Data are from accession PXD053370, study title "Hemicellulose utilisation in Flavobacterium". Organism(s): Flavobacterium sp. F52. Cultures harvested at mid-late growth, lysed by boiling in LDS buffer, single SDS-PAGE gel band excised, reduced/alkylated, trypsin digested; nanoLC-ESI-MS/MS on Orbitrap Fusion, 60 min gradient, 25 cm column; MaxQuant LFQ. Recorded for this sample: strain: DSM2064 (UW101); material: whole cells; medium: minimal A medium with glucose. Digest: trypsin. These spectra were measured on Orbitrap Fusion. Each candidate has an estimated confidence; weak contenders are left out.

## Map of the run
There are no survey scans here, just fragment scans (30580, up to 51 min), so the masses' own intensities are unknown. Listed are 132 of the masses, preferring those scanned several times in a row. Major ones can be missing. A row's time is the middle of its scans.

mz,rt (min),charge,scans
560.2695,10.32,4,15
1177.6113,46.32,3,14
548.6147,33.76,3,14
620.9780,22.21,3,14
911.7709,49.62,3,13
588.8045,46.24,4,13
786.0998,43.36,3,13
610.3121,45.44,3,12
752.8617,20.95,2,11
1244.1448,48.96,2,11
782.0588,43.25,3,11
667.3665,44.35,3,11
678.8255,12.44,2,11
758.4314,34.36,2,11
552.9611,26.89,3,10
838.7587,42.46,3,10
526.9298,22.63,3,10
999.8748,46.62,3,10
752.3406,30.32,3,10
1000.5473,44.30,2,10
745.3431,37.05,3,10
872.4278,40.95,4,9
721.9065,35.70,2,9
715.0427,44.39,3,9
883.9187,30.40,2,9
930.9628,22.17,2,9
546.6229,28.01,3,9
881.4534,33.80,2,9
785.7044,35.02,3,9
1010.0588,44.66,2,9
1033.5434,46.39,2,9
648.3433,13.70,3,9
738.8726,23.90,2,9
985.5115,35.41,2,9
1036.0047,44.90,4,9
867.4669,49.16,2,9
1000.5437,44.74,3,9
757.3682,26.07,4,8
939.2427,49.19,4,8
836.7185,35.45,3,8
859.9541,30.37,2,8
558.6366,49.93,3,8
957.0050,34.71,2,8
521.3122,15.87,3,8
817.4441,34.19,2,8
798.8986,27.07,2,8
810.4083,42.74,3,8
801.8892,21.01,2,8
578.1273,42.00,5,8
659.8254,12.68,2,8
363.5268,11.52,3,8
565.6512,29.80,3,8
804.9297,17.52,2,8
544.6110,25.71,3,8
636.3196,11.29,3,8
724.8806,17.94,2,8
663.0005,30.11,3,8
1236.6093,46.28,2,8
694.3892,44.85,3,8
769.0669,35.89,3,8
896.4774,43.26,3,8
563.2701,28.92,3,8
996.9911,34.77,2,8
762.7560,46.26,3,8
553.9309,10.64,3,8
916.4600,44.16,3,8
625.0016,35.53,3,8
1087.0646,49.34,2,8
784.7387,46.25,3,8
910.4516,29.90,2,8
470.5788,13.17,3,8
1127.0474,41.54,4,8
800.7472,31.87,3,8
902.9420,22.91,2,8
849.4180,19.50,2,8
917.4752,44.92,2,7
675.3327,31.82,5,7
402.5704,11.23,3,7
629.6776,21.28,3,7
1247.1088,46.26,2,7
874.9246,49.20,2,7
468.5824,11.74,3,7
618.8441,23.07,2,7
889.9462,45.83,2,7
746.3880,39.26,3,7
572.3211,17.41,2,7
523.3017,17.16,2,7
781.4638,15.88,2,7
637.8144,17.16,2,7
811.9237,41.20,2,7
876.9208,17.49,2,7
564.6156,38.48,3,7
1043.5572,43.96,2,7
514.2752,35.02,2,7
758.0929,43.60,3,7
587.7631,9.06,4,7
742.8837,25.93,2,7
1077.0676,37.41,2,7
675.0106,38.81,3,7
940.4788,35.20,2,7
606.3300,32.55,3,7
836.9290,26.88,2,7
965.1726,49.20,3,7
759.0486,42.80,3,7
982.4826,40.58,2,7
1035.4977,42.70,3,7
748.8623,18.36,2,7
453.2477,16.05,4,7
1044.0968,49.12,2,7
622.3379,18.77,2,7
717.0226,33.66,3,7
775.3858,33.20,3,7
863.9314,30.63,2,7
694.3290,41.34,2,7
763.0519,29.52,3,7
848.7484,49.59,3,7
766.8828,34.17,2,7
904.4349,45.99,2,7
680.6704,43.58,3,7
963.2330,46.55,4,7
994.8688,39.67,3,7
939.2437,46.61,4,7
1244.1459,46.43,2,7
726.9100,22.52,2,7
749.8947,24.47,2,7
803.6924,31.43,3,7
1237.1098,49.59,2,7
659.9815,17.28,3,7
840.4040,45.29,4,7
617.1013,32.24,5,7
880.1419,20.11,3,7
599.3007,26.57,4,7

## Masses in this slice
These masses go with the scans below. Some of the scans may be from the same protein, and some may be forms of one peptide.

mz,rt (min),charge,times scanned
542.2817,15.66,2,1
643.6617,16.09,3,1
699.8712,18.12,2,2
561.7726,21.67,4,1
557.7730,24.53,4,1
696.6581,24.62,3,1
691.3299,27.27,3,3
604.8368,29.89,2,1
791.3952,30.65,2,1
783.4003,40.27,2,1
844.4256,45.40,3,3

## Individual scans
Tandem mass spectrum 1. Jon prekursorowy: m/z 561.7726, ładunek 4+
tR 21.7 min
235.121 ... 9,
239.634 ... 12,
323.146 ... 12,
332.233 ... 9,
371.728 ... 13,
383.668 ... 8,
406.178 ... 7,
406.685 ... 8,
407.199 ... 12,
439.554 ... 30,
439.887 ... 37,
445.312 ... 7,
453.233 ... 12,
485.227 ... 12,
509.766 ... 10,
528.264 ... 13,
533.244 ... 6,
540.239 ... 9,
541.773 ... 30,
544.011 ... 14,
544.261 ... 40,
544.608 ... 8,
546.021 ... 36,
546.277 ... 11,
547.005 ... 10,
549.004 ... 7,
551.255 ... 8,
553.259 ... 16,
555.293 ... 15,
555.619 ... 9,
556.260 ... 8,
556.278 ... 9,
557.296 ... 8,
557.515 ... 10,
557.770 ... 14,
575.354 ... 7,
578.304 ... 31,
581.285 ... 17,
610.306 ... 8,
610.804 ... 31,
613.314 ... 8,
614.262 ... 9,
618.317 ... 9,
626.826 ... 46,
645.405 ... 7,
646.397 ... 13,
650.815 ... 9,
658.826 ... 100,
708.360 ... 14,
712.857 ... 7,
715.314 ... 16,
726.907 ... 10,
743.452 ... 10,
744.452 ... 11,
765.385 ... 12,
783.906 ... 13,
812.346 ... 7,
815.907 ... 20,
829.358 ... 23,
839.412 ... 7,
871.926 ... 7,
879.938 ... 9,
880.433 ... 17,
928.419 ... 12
ID: AHNYQTNVPHIFTAGDM(ox)RR
Match confidence: 99%
Lower-ranked matches: none found
Source protein: Glutamate synthase [NADPH] small chain (gltB_2, A0AAC9CZ13, Flavobacterium anhuiense)
Assigned peaks:
| m/z | ion |
|---|---|
| 239.634 | y3^2 |
| 485.227 | y8^2 |
| 541.773 | y9^2 |
| 610.306 | y10^2 |
| 407.199 | y10^3 |
| 658.826 | y11^2 |
| 439.554 | y11^3 |
| 708.360 | y12^2 |
| 765.385 | y13^2 |
| 815.907 | y14^2 |
| 879.938 | y15^2 |
| 544.011 | y18^4 |
| 323.146 | b3 |
| 614.262 | b5 |
| 715.314 | b6 |
| 829.358 | b7 |
| 928.419 | b8 |
| 453.233 | y8-CH4SO^2 |
| 578.304 | y10-CH4SO^2 |
| 626.826 | y11-CH4SO^2 |
| 783.906 | y14-CH4SO^2 |
| 406.178 | b7-H2O^2 |
| 557.515 | precursor-NH3^4 |
| 439.887 | y11^3 13C |
| 557.770 | precursor-NH3^4 13C |
| 880.433 | y15^2 13C |

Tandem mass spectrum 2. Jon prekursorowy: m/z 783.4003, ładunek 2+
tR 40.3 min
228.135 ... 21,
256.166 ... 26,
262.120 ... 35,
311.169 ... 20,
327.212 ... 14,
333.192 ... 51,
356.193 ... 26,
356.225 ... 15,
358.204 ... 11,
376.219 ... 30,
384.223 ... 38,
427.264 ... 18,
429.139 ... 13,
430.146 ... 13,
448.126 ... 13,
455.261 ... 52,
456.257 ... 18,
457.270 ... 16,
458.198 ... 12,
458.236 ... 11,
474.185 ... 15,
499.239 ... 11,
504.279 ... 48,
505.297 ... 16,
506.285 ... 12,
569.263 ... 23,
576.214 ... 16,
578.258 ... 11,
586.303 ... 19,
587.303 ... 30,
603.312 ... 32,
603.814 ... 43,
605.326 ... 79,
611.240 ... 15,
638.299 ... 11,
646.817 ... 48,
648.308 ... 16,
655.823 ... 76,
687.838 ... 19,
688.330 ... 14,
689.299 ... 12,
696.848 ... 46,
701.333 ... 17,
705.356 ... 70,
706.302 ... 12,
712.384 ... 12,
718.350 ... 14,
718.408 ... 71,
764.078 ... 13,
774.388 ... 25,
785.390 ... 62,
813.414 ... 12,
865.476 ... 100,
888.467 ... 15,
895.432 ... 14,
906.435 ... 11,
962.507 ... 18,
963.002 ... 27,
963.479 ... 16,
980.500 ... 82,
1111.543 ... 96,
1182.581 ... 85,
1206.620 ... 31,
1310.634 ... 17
ID: GVVQAMDFLTQQTK
Match confidence: 99%
Lower-ranked matches: none found
Source protein: Glutamate synthase [NADPH] small chain (gltB_2, A0AAC9CZ13, Flavobacterium anhuiense)
Assigned peaks:
| m/z | ion |
|---|---|
| 376.219 | y3 |
| 504.279 | y4 |
| 605.326 | y5 |
| 718.408 | y6 |
| 865.476 | y7 |
| 980.500 | y8 |
| 1111.543 | y9 |
| 1182.581 | y10 |
| 1310.634 | y11 |
| 655.823 | y11^2 |
| 705.356 | y12^2 |
| 256.166 | b3 |
| 384.223 | b4 |
| 455.261 | b5 |
| 586.303 | b6 |
| 701.333 | b7 |
| 358.204 | y3-H2O |
| 963.479 | y8-NH3 |
| 646.817 | y11-H2O^2 |
| 696.848 | y12-NH3^2 |
| 427.264 | a5 |
| 774.388 | precursor-H2O^2 |
| 228.135 | internal VQ |

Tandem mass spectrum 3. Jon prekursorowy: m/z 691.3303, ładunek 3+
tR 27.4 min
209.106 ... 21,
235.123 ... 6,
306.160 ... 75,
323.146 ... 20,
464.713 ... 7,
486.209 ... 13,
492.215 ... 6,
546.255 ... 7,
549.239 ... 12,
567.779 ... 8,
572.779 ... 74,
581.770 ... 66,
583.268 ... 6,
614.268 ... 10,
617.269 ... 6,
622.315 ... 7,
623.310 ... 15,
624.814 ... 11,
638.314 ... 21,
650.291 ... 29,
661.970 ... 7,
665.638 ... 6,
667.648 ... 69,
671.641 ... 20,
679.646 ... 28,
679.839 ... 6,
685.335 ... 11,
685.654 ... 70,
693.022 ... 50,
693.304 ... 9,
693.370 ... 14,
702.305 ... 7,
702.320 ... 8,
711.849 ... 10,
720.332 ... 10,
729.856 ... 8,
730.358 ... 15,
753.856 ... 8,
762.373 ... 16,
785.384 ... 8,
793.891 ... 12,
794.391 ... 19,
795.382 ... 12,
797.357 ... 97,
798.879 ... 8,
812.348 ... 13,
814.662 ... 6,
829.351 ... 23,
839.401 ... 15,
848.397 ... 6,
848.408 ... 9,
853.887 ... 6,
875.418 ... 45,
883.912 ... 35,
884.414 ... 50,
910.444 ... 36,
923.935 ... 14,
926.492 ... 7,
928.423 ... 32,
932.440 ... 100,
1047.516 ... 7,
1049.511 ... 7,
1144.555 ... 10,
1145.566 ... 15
Compared with scan 1, the neutral mass is about 172.09 Da lighter. Shared peaks include scan 1's b3, b5, b7 and b8. Shifted by that mass, divided by the ion's charge: that scan's y11^2 to 572.779 (y10^2 here), y12^2 to 622.315 (y11^2 here), y14^2 to 729.856 (y13^2 here), y15^2 to 793.891 (y14^2 here).
ID: AHNYQTNVPHIFTAGDMR
Match confidence: 99%
Lower-ranked matches: none found
Source protein: Glutamate synthase [NADPH] small chain (gltB_2, A0AAC9CZ13, Flavobacterium anhuiense)
Assigned peaks:
| m/z | ion |
|---|---|
| 306.160 | y2 |
| 549.239 | y5 |
| 650.291 | y6 |
| 797.357 | y7 |
| 910.444 | y8 |
| 1047.516 | y9 |
| 1144.555 | y10 |
| 572.779 | y10^2 |
| 622.315 | y11^2 |
| 729.856 | y13^2 |
| 793.891 | y14^2 |
| 875.418 | y15^2 |
| 932.440 | y16^2 |
| 667.648 | y17^3 |
| 209.106 | b2 |
| 323.146 | b3 |
| 486.209 | b4 |
| 614.268 | b5 |
| 829.351 | b7 |
| 928.423 | b8 |
| 464.713 | b8^2 |
| 581.770 | b10^2 |
| 638.314 | b11^2 |
| 711.849 | b12^2 |
| 762.373 | b13^2 |
| 883.912 | b16^2 |
| 785.384 | y14-NH3^2 |
| 923.935 | y16-NH3^2 |
| 753.856 | b13-NH3^2 |
| 685.335 | precursor-H2O^3 |
| 685.654 | precursor-NH3^3 |
| 794.391 | y14^2 13C |
| 884.414 | b16^2 13C |

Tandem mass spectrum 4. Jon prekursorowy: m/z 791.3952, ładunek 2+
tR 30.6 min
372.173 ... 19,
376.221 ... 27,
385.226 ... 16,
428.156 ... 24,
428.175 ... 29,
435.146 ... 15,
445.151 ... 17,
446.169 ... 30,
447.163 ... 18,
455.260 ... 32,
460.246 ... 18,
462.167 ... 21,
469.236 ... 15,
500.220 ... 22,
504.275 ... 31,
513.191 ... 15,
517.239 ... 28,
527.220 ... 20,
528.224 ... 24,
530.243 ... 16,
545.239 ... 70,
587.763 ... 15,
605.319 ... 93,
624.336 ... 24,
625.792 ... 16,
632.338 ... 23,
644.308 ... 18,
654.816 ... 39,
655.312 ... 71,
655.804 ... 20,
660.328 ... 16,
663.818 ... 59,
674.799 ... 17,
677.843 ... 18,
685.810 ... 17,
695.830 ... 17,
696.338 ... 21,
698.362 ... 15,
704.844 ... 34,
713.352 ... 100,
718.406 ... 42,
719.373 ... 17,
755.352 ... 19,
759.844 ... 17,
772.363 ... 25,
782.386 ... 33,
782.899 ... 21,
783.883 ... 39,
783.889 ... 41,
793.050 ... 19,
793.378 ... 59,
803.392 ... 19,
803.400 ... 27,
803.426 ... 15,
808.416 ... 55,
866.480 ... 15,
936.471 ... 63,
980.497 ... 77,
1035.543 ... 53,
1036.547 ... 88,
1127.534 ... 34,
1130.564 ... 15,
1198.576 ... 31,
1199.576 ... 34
Compared with scan 2, this peptide measures about 15.99 Da heavier. Recurring here: scan 2's b5, y3, y4, y5, y6 and y8. Moved by the same mass, divided by the ion's charge: scan 2's y9 to 1127.534, y10 to 1198.576, y11^2 to 663.818, y12^2 to 713.352.
ID: GVVQAM(ox)DFLTQQTK
Match confidence: 99%
Lower-ranked matches: none found
Source protein: Glutamate synthase [NADPH] small chain (gltB_2, A0AAC9CZ13, Flavobacterium anhuiense)
Assigned peaks:
| m/z | ion |
|---|---|
| 376.221 | y3 |
| 504.275 | y4 |
| 605.319 | y5 |
| 718.406 | y6 |
| 980.497 | y8 |
| 1127.534 | y9 |
| 1198.576 | y10 |
| 663.818 | y11^2 |
| 713.352 | y12^2 |
| 455.260 | b5 |
| 654.816 | y11-H2O^2 |
| 655.312 | y11-NH3^2 |
| 704.844 | y12-NH3^2 |
| 782.386 | precursor-H2O^2 |
| 1199.576 | y10 13C |
Likely co-fragmented peptide: EGMQVVQGTDAGFIK, 2+, precursor 790.39. Ions: b4 446.169, b5 545.239, b6 644.308, b7 772.363, y8 808.416, y9 936.471, y10 1035.543

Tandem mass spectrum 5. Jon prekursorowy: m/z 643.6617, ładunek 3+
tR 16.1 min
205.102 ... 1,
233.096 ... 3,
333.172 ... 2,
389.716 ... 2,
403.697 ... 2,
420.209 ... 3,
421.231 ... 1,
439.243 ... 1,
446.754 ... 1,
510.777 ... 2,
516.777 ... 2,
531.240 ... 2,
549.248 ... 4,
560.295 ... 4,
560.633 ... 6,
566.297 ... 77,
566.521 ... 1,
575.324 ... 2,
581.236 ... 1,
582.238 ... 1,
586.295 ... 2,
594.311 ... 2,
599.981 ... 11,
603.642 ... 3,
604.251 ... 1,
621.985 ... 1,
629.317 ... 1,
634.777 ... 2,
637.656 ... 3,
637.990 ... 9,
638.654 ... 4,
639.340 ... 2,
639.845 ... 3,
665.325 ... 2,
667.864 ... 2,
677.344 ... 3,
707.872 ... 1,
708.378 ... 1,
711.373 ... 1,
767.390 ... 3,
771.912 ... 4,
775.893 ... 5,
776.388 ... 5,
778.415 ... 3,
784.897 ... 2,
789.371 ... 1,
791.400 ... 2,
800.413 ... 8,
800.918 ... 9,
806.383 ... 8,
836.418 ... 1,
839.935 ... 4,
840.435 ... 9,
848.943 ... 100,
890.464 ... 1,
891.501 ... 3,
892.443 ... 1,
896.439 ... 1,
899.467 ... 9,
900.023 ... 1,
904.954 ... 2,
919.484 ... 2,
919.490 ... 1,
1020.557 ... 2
ID: MTPGQRPELIEKEGSEK
Match confidence: 99%
Lower-ranked matches: none found
Source protein: Glutamate synthase [NADPH] small chain (gltB_2, A0AAC9CZ13, Flavobacterium anhuiense)
Assigned peaks:
| m/z | ion |
|---|---|
| 420.209 | y4 |
| 549.248 | y5 |
| 677.344 | y6 |
| 806.383 | y7 |
| 403.697 | y7^2 |
| 919.484 | y8 |
| 516.777 | y9^2 |
| 707.872 | y12^2 |
| 771.912 | y13^2 |
| 800.413 | y14^2 |
| 848.943 | y15^2 |
| 566.297 | y15^3 |
| 899.467 | y16^2 |
| 599.981 | y16^3 |
| 233.096 | b2 |
| 531.240 | y5-H2O |
| 789.371 | y7-NH3 |
| 791.400 | y14-H2O^2 |
| 839.935 | y15-H2O^2 |
| 840.435 | y15-NH3^2 |
| 890.464 | y16-H2O^2 |
| 205.102 | a2 |
| 637.656 | precursor-H2O^3 |
| 637.990 | precursor-NH3^3 |
| 439.243 | internal PGQR |
| 708.378 | y12^2 13C |
| 800.918 | y14^2 13C |

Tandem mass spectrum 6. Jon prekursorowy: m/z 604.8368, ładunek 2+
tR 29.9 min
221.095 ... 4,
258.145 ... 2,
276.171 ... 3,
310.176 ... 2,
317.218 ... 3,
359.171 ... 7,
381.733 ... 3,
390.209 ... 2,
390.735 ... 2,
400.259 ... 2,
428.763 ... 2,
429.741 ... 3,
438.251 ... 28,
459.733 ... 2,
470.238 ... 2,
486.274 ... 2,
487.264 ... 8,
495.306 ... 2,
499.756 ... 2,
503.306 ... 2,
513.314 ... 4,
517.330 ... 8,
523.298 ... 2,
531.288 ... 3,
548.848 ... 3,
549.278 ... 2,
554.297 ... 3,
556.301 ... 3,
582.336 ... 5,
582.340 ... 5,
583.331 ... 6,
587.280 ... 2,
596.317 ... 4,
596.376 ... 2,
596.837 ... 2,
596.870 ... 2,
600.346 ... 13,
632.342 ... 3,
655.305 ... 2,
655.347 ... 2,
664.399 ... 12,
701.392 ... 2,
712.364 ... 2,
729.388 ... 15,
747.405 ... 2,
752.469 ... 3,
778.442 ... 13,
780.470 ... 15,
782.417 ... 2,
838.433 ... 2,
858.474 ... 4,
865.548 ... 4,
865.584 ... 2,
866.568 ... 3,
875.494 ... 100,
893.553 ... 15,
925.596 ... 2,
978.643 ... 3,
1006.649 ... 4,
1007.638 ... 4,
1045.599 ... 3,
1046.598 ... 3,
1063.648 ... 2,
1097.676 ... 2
ID: YGIPNFKLEK
Match confidence: 99%
Lower-ranked matches: none found
Source protein: Glutamate synthase [NADPH] small chain (gltB_2, A0AAC9CZ13, Flavobacterium anhuiense)
Assigned peaks:
| m/z | ion |
|---|---|
| 517.330 | y4 |
| 664.399 | y5 |
| 778.442 | y6 |
| 875.494 | y7 |
| 438.251 | y7^2 |
| 1045.599 | y9 |
| 523.298 | y9^2 |
| 258.145 | y2-H2O |
| 858.474 | y7-NH3 |
| 429.741 | y7-NH3^2 |
| 486.274 | y8-NH3^2 |
| 596.317 | precursor-NH3^2 |
| 276.171 | internal FK |
| 359.171 | internal PNF |
| 390.209 | internal NFK |
| 487.264 | internal PNFK |
| 600.346 | internal PNFKL |
| 729.388 | internal PNFKLE |
| 1046.598 | y9 13C |

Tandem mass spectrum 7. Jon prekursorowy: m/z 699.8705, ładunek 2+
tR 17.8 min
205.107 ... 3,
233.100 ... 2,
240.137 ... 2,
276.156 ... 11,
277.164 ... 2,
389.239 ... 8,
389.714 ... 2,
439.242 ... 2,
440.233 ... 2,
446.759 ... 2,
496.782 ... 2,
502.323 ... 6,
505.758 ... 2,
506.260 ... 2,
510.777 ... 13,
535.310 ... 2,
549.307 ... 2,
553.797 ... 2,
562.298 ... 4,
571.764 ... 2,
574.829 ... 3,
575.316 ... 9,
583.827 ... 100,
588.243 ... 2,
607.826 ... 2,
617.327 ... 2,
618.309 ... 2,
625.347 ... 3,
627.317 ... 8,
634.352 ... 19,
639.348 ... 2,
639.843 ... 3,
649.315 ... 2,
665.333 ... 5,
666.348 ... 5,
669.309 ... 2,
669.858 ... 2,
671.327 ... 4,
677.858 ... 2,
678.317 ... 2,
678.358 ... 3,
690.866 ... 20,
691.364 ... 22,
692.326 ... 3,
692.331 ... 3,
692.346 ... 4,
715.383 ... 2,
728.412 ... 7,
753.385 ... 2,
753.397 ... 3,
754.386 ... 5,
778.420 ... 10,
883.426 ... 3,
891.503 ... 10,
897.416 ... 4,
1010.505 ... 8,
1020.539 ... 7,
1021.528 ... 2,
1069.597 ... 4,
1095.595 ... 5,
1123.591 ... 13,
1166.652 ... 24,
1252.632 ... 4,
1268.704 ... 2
Against scan 5, this peptide measures about 530.24 Da lighter. Moved by the same mass, divided by the ion's charge: that scan's y8 to 389.239 (y3 here), y15^2 to 583.827 (y10^2 here), y16^2 to 634.352 (y11^2 here).
ID: MTPGQRPELIEK
Match confidence: 99%
Lower-ranked matches: none found
Source protein: Glutamate synthase [NADPH] small chain (gltB_2, A0AAC9CZ13, Flavobacterium anhuiense)
Assigned peaks:
| m/z | ion |
|---|---|
| 276.156 | y2 |
| 389.239 | y3 |
| 502.323 | y4 |
| 728.412 | y6 |
| 1069.597 | y9 |
| 535.310 | y9^2 |
| 1166.652 | y10 |
| 583.827 | y10^2 |
| 634.352 | y11^2 |
| 671.327 | b6 |
| 897.416 | b8 |
| 1010.505 | b9 |
| 505.758 | b9^2 |
| 1123.591 | b10 |
| 562.298 | b10^2 |
| 1252.632 | b11 |
| 574.829 | y10-H2O^2 |
| 575.316 | y10-NH3^2 |
| 625.347 | y11-H2O^2 |
| 618.309 | b11-NH3^2 |
| 1095.595 | a10 |
| 690.866 | precursor-H2O^2 |
| 691.364 | precursor-NH3^2 |
| 439.242 | internal PGQR |
| 665.333 | internal PGQRPE |
| 506.260 | b9^2 13C |

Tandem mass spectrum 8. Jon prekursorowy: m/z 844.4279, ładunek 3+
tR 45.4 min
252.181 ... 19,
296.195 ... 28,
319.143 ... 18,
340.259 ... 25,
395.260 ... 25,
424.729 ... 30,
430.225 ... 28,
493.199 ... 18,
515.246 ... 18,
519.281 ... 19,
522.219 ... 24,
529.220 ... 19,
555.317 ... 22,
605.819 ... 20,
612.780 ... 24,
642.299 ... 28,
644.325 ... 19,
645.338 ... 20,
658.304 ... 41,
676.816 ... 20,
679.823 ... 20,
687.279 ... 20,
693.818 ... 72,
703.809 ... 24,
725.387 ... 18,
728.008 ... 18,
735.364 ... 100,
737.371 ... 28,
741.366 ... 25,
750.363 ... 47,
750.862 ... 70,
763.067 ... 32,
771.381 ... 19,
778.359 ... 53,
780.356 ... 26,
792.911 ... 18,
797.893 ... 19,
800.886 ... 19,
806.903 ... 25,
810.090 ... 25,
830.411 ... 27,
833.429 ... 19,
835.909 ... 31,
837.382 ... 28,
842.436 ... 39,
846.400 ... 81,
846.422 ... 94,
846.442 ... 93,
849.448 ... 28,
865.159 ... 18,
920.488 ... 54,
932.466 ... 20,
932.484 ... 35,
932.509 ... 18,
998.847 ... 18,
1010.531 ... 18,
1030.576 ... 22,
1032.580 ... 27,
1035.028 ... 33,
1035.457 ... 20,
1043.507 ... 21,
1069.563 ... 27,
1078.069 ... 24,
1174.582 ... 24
ID: EGSEKIWPC(cam)DLALLALGFTGPEK
Match confidence: 90%
Lower-ranked matches: none found
Source protein: Glutamate synthase [NADPH] small chain (gltB_2, A0AAC9CZ13, Flavobacterium anhuiense)
Assigned peaks:
| m/z | ion |
|---|---|
| 430.225 | y4 |
| 735.364 | y7 |
| 424.729 | y8^2 |
| 1032.580 | y10 |
| 644.325 | b6 |
| 830.411 | b7 |
| 658.304 | b11^2 |
| 693.818 | b12^2 |
| 750.363 | b13^2 |
| 806.903 | b14^2 |
| 842.436 | b15^2 |
| 741.366 | b13-H2O^2 |
| 797.893 | b14-H2O^2 |
| 833.429 | b15-H2O^2 |
| 750.862 | b13^2 13C |

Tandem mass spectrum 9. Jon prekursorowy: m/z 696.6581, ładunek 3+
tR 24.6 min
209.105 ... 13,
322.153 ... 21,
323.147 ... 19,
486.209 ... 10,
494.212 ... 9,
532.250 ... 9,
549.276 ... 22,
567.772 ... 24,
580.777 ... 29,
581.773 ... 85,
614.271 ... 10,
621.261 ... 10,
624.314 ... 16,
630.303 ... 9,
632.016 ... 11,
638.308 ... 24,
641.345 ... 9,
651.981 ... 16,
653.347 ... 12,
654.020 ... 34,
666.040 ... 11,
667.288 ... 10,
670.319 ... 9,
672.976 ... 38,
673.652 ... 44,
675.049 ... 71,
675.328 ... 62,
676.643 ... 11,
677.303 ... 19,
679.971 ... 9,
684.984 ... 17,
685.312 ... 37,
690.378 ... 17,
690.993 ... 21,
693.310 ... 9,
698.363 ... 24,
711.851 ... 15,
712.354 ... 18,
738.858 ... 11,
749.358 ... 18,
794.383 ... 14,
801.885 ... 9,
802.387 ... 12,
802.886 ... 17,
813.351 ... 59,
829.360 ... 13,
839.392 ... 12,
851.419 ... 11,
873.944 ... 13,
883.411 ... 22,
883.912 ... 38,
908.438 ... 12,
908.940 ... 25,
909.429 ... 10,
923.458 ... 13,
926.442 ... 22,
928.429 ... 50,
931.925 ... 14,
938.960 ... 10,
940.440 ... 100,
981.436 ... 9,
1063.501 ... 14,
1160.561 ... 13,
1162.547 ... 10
Compared with scan 3, this peptide measures about 15.98 Da heavier. Shared peaks include that scan's b4, b5, b7, b8, b10^2, b11^2, b12^2 and b16^2. Moved by the same mass, divided by the ion's charge: that scan's y7 to 813.351, y8 to 926.442, y9 to 1063.501, y10 to 1160.561, y10^2 to 580.777.
ID: AHNYQTNVPHIFTAGDM(ox)R
Match confidence: 99%
Lower-ranked matches: none found
Source protein: Glutamate synthase [NADPH] small chain (gltB_2, A0AAC9CZ13, Flavobacterium anhuiense)
Assigned peaks:
| m/z | ion |
|---|---|
| 322.153 | y2 |
| 494.212 | y4 |
| 813.351 | y7 |
| 926.442 | y8 |
| 1063.501 | y9 |
| 532.250 | y9^2 |
| 1160.561 | y10 |
| 580.777 | y10^2 |
| 630.303 | y11^2 |
| 801.885 | y14^2 |
| 883.411 | y15^2 |
| 940.440 | y16^2 |
| 209.105 | b2 |
| 323.147 | b3 |
| 486.209 | b4 |
| 614.271 | b5 |
| 829.360 | b7 |
| 928.429 | b8 |
| 1162.547 | b10 |
| 581.773 | b10^2 |
| 638.308 | b11^2 |
| 711.851 | b12^2 |
| 883.912 | b16^2 |
| 749.358 | y7-CH4SO |
| 908.438 | y8-H2O |
| 909.429 | y8-NH3 |
| 851.419 | y15-CH4SO^2 |
| 931.925 | y16-NH3^2 |
| 675.328 | precursor-CH4SO^3 |
| 690.993 | precursor-NH3^3 |
| 712.354 | b12^2 13C |
| 802.387 | y14^2 13C |
| 802.886 | y14^2 13C2 |

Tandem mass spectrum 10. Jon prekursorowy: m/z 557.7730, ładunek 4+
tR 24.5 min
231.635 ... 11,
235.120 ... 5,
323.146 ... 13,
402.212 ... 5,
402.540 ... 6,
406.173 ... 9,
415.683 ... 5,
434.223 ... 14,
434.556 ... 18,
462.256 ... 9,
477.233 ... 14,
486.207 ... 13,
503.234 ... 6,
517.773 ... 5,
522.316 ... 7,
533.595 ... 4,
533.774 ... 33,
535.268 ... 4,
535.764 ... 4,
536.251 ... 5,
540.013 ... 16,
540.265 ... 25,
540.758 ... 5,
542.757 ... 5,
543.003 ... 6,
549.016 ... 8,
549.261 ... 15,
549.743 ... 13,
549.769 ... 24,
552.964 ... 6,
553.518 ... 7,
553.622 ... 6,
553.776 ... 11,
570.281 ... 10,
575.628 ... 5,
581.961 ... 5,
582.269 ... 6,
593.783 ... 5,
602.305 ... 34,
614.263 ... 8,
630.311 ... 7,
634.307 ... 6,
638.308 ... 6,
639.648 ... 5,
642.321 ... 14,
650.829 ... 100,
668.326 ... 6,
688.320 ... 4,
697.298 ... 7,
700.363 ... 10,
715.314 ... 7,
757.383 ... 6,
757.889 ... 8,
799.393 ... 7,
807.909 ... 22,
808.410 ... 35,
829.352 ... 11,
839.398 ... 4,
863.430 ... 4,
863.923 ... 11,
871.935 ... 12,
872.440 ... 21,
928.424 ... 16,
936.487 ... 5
Relative to scan 1, the neutral mass is about 16.00 Da lighter. Shared peaks include scan 1's b3, b5, b6, b7 and b8. Shifted by that mass, divided by the ion's charge: scan 1's y3^2 to 231.635, y8^2 to 477.233, y9^2 to 533.774, y10^2 to 602.305, y11^2 to 650.829.
ID: AHNYQTNVPHIFTAGDMRR
Match confidence: 99%
Lower-ranked matches: none found
Source protein: Glutamate synthase [NADPH] small chain (gltB_2, A0AAC9CZ13, Flavobacterium anhuiense)
Assigned peaks:
| m/z | ion |
|---|---|
| 462.256 | y3 |
| 231.635 | y3^2 |
| 634.307 | y5 |
| 477.233 | y8^2 |
| 533.774 | y9^2 |
| 602.305 | y10^2 |
| 650.829 | y11^2 |
| 434.223 | y11^3 |
| 700.363 | y12^2 |
| 757.383 | y13^2 |
| 807.909 | y14^2 |
| 871.935 | y15^2 |
| 540.013 | y18^4 |
| 323.146 | b3 |
| 486.207 | b4 |
| 614.263 | b5 |
| 715.314 | b6 |
| 829.352 | b7 |
| 928.424 | b8 |
| 638.308 | b11^2 |
| 688.320 | y6-NH3 |
| 593.783 | y10-NH3^2 |
| 642.321 | y11-NH3^2 |
| 799.393 | y14-NH3^2 |
| 863.430 | y15-NH3^2 |
| 697.298 | b6-H2O |
| 406.173 | b7-H2O^2 |
| 553.518 | precursor-NH3^4 |
| 235.120 | internal PH |
| 434.556 | y11^3 13C |
| 540.265 | y18^4 13C |
| 757.889 | y13^2 13C |
| 808.410 | y14^2 13C |
| 872.440 | y15^2 13C |

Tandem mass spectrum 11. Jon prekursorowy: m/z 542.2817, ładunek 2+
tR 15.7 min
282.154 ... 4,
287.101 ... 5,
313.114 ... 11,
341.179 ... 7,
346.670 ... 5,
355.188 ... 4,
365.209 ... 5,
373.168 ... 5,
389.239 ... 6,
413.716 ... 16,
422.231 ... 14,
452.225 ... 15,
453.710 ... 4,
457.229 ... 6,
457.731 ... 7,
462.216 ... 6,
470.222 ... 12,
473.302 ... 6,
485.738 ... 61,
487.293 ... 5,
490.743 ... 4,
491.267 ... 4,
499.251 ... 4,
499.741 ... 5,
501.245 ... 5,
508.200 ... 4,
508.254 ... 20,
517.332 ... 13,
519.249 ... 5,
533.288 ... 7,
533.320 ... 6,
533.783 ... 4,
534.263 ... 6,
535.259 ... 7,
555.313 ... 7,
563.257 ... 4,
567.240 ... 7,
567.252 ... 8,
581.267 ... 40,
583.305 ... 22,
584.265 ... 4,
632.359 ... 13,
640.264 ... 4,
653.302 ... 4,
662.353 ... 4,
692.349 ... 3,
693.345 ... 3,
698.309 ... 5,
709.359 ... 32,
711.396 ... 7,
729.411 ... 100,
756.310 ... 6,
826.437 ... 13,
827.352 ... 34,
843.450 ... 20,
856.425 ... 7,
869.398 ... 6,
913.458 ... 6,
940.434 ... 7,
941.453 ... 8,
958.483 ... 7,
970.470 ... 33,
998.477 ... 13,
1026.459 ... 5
ID: IGGFKEYNR
Match confidence: 99%
Lower-ranked matches: none found
Source protein: Glutamate synthase [NADPH] small chain (gltB_2, A0AAC9CZ13, Flavobacterium anhuiense)
Assigned peaks:
| m/z | ion |
|---|---|
| 452.225 | y3 |
| 581.267 | y4 |
| 709.359 | y5 |
| 355.188 | y5^2 |
| 856.425 | y6 |
| 913.458 | y7 |
| 457.229 | y7^2 |
| 970.470 | y8 |
| 485.738 | y8^2 |
| 563.257 | y4-H2O |
| 692.349 | y5-NH3 |
| 346.670 | y5-NH3^2 |
| 533.288 | precursor-H2O^2 |
| 457.731 | y7^2 13C |

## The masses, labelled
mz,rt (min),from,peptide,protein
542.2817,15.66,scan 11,IGGFKEYNR,Glutamate synthase [NADPH] small chain (A0AAC9CZ13)
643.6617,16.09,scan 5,MTPGQRPELIEKEGSEK,Glutamate synthase [NADPH] small chain (A0AAC9CZ13)
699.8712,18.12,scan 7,MTPGQRPELIEK,Glutamate synthase [NADPH] small chain (A0AAC9CZ13)
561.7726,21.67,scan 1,AHNYQTNVPHIFTAGDM(ox)RR,Glutamate synthase [NADPH] small chain (A0AAC9CZ13)
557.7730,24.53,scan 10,AHNYQTNVPHIFTAGDMRR,Glutamate synthase [NADPH] small chain (A0AAC9CZ13)
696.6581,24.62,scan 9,AHNYQTNVPHIFTAGDM(ox)R,Glutamate synthase [NADPH] small chain (A0AAC9CZ13)
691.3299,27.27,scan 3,AHNYQTNVPHIFTAGDMR,Glutamate synthase [NADPH] small chain (A0AAC9CZ13)
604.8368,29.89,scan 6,YGIPNFKLEK,Glutamate synthase [NADPH] small chain (A0AAC9CZ13)
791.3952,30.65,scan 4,GVVQAM(ox)DFLTQQTK,Glutamate synthase [NADPH] small chain (A0AAC9CZ13)
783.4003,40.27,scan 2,GVVQAMDFLTQQTK,Glutamate synthase [NADPH] small chain (A0AAC9CZ13)
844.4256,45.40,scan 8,EGSEKIWPC(cam)DLALLALGFTGPEK,Glutamate synthase [NADPH] small chain (A0AAC9CZ13)

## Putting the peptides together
- Scans 1, 2, 3, 4, 5, 6, 7, 8, 9, 10 and 11: 8 peptides of Glutamate synthase [NADPH] small chain (gltB_2, A0AAC9CZ13, Flavobacterium anhuiense). These scans cover residues 4-12, 184-193, 252-265, 374-408 and 426-444 of its 484 residues.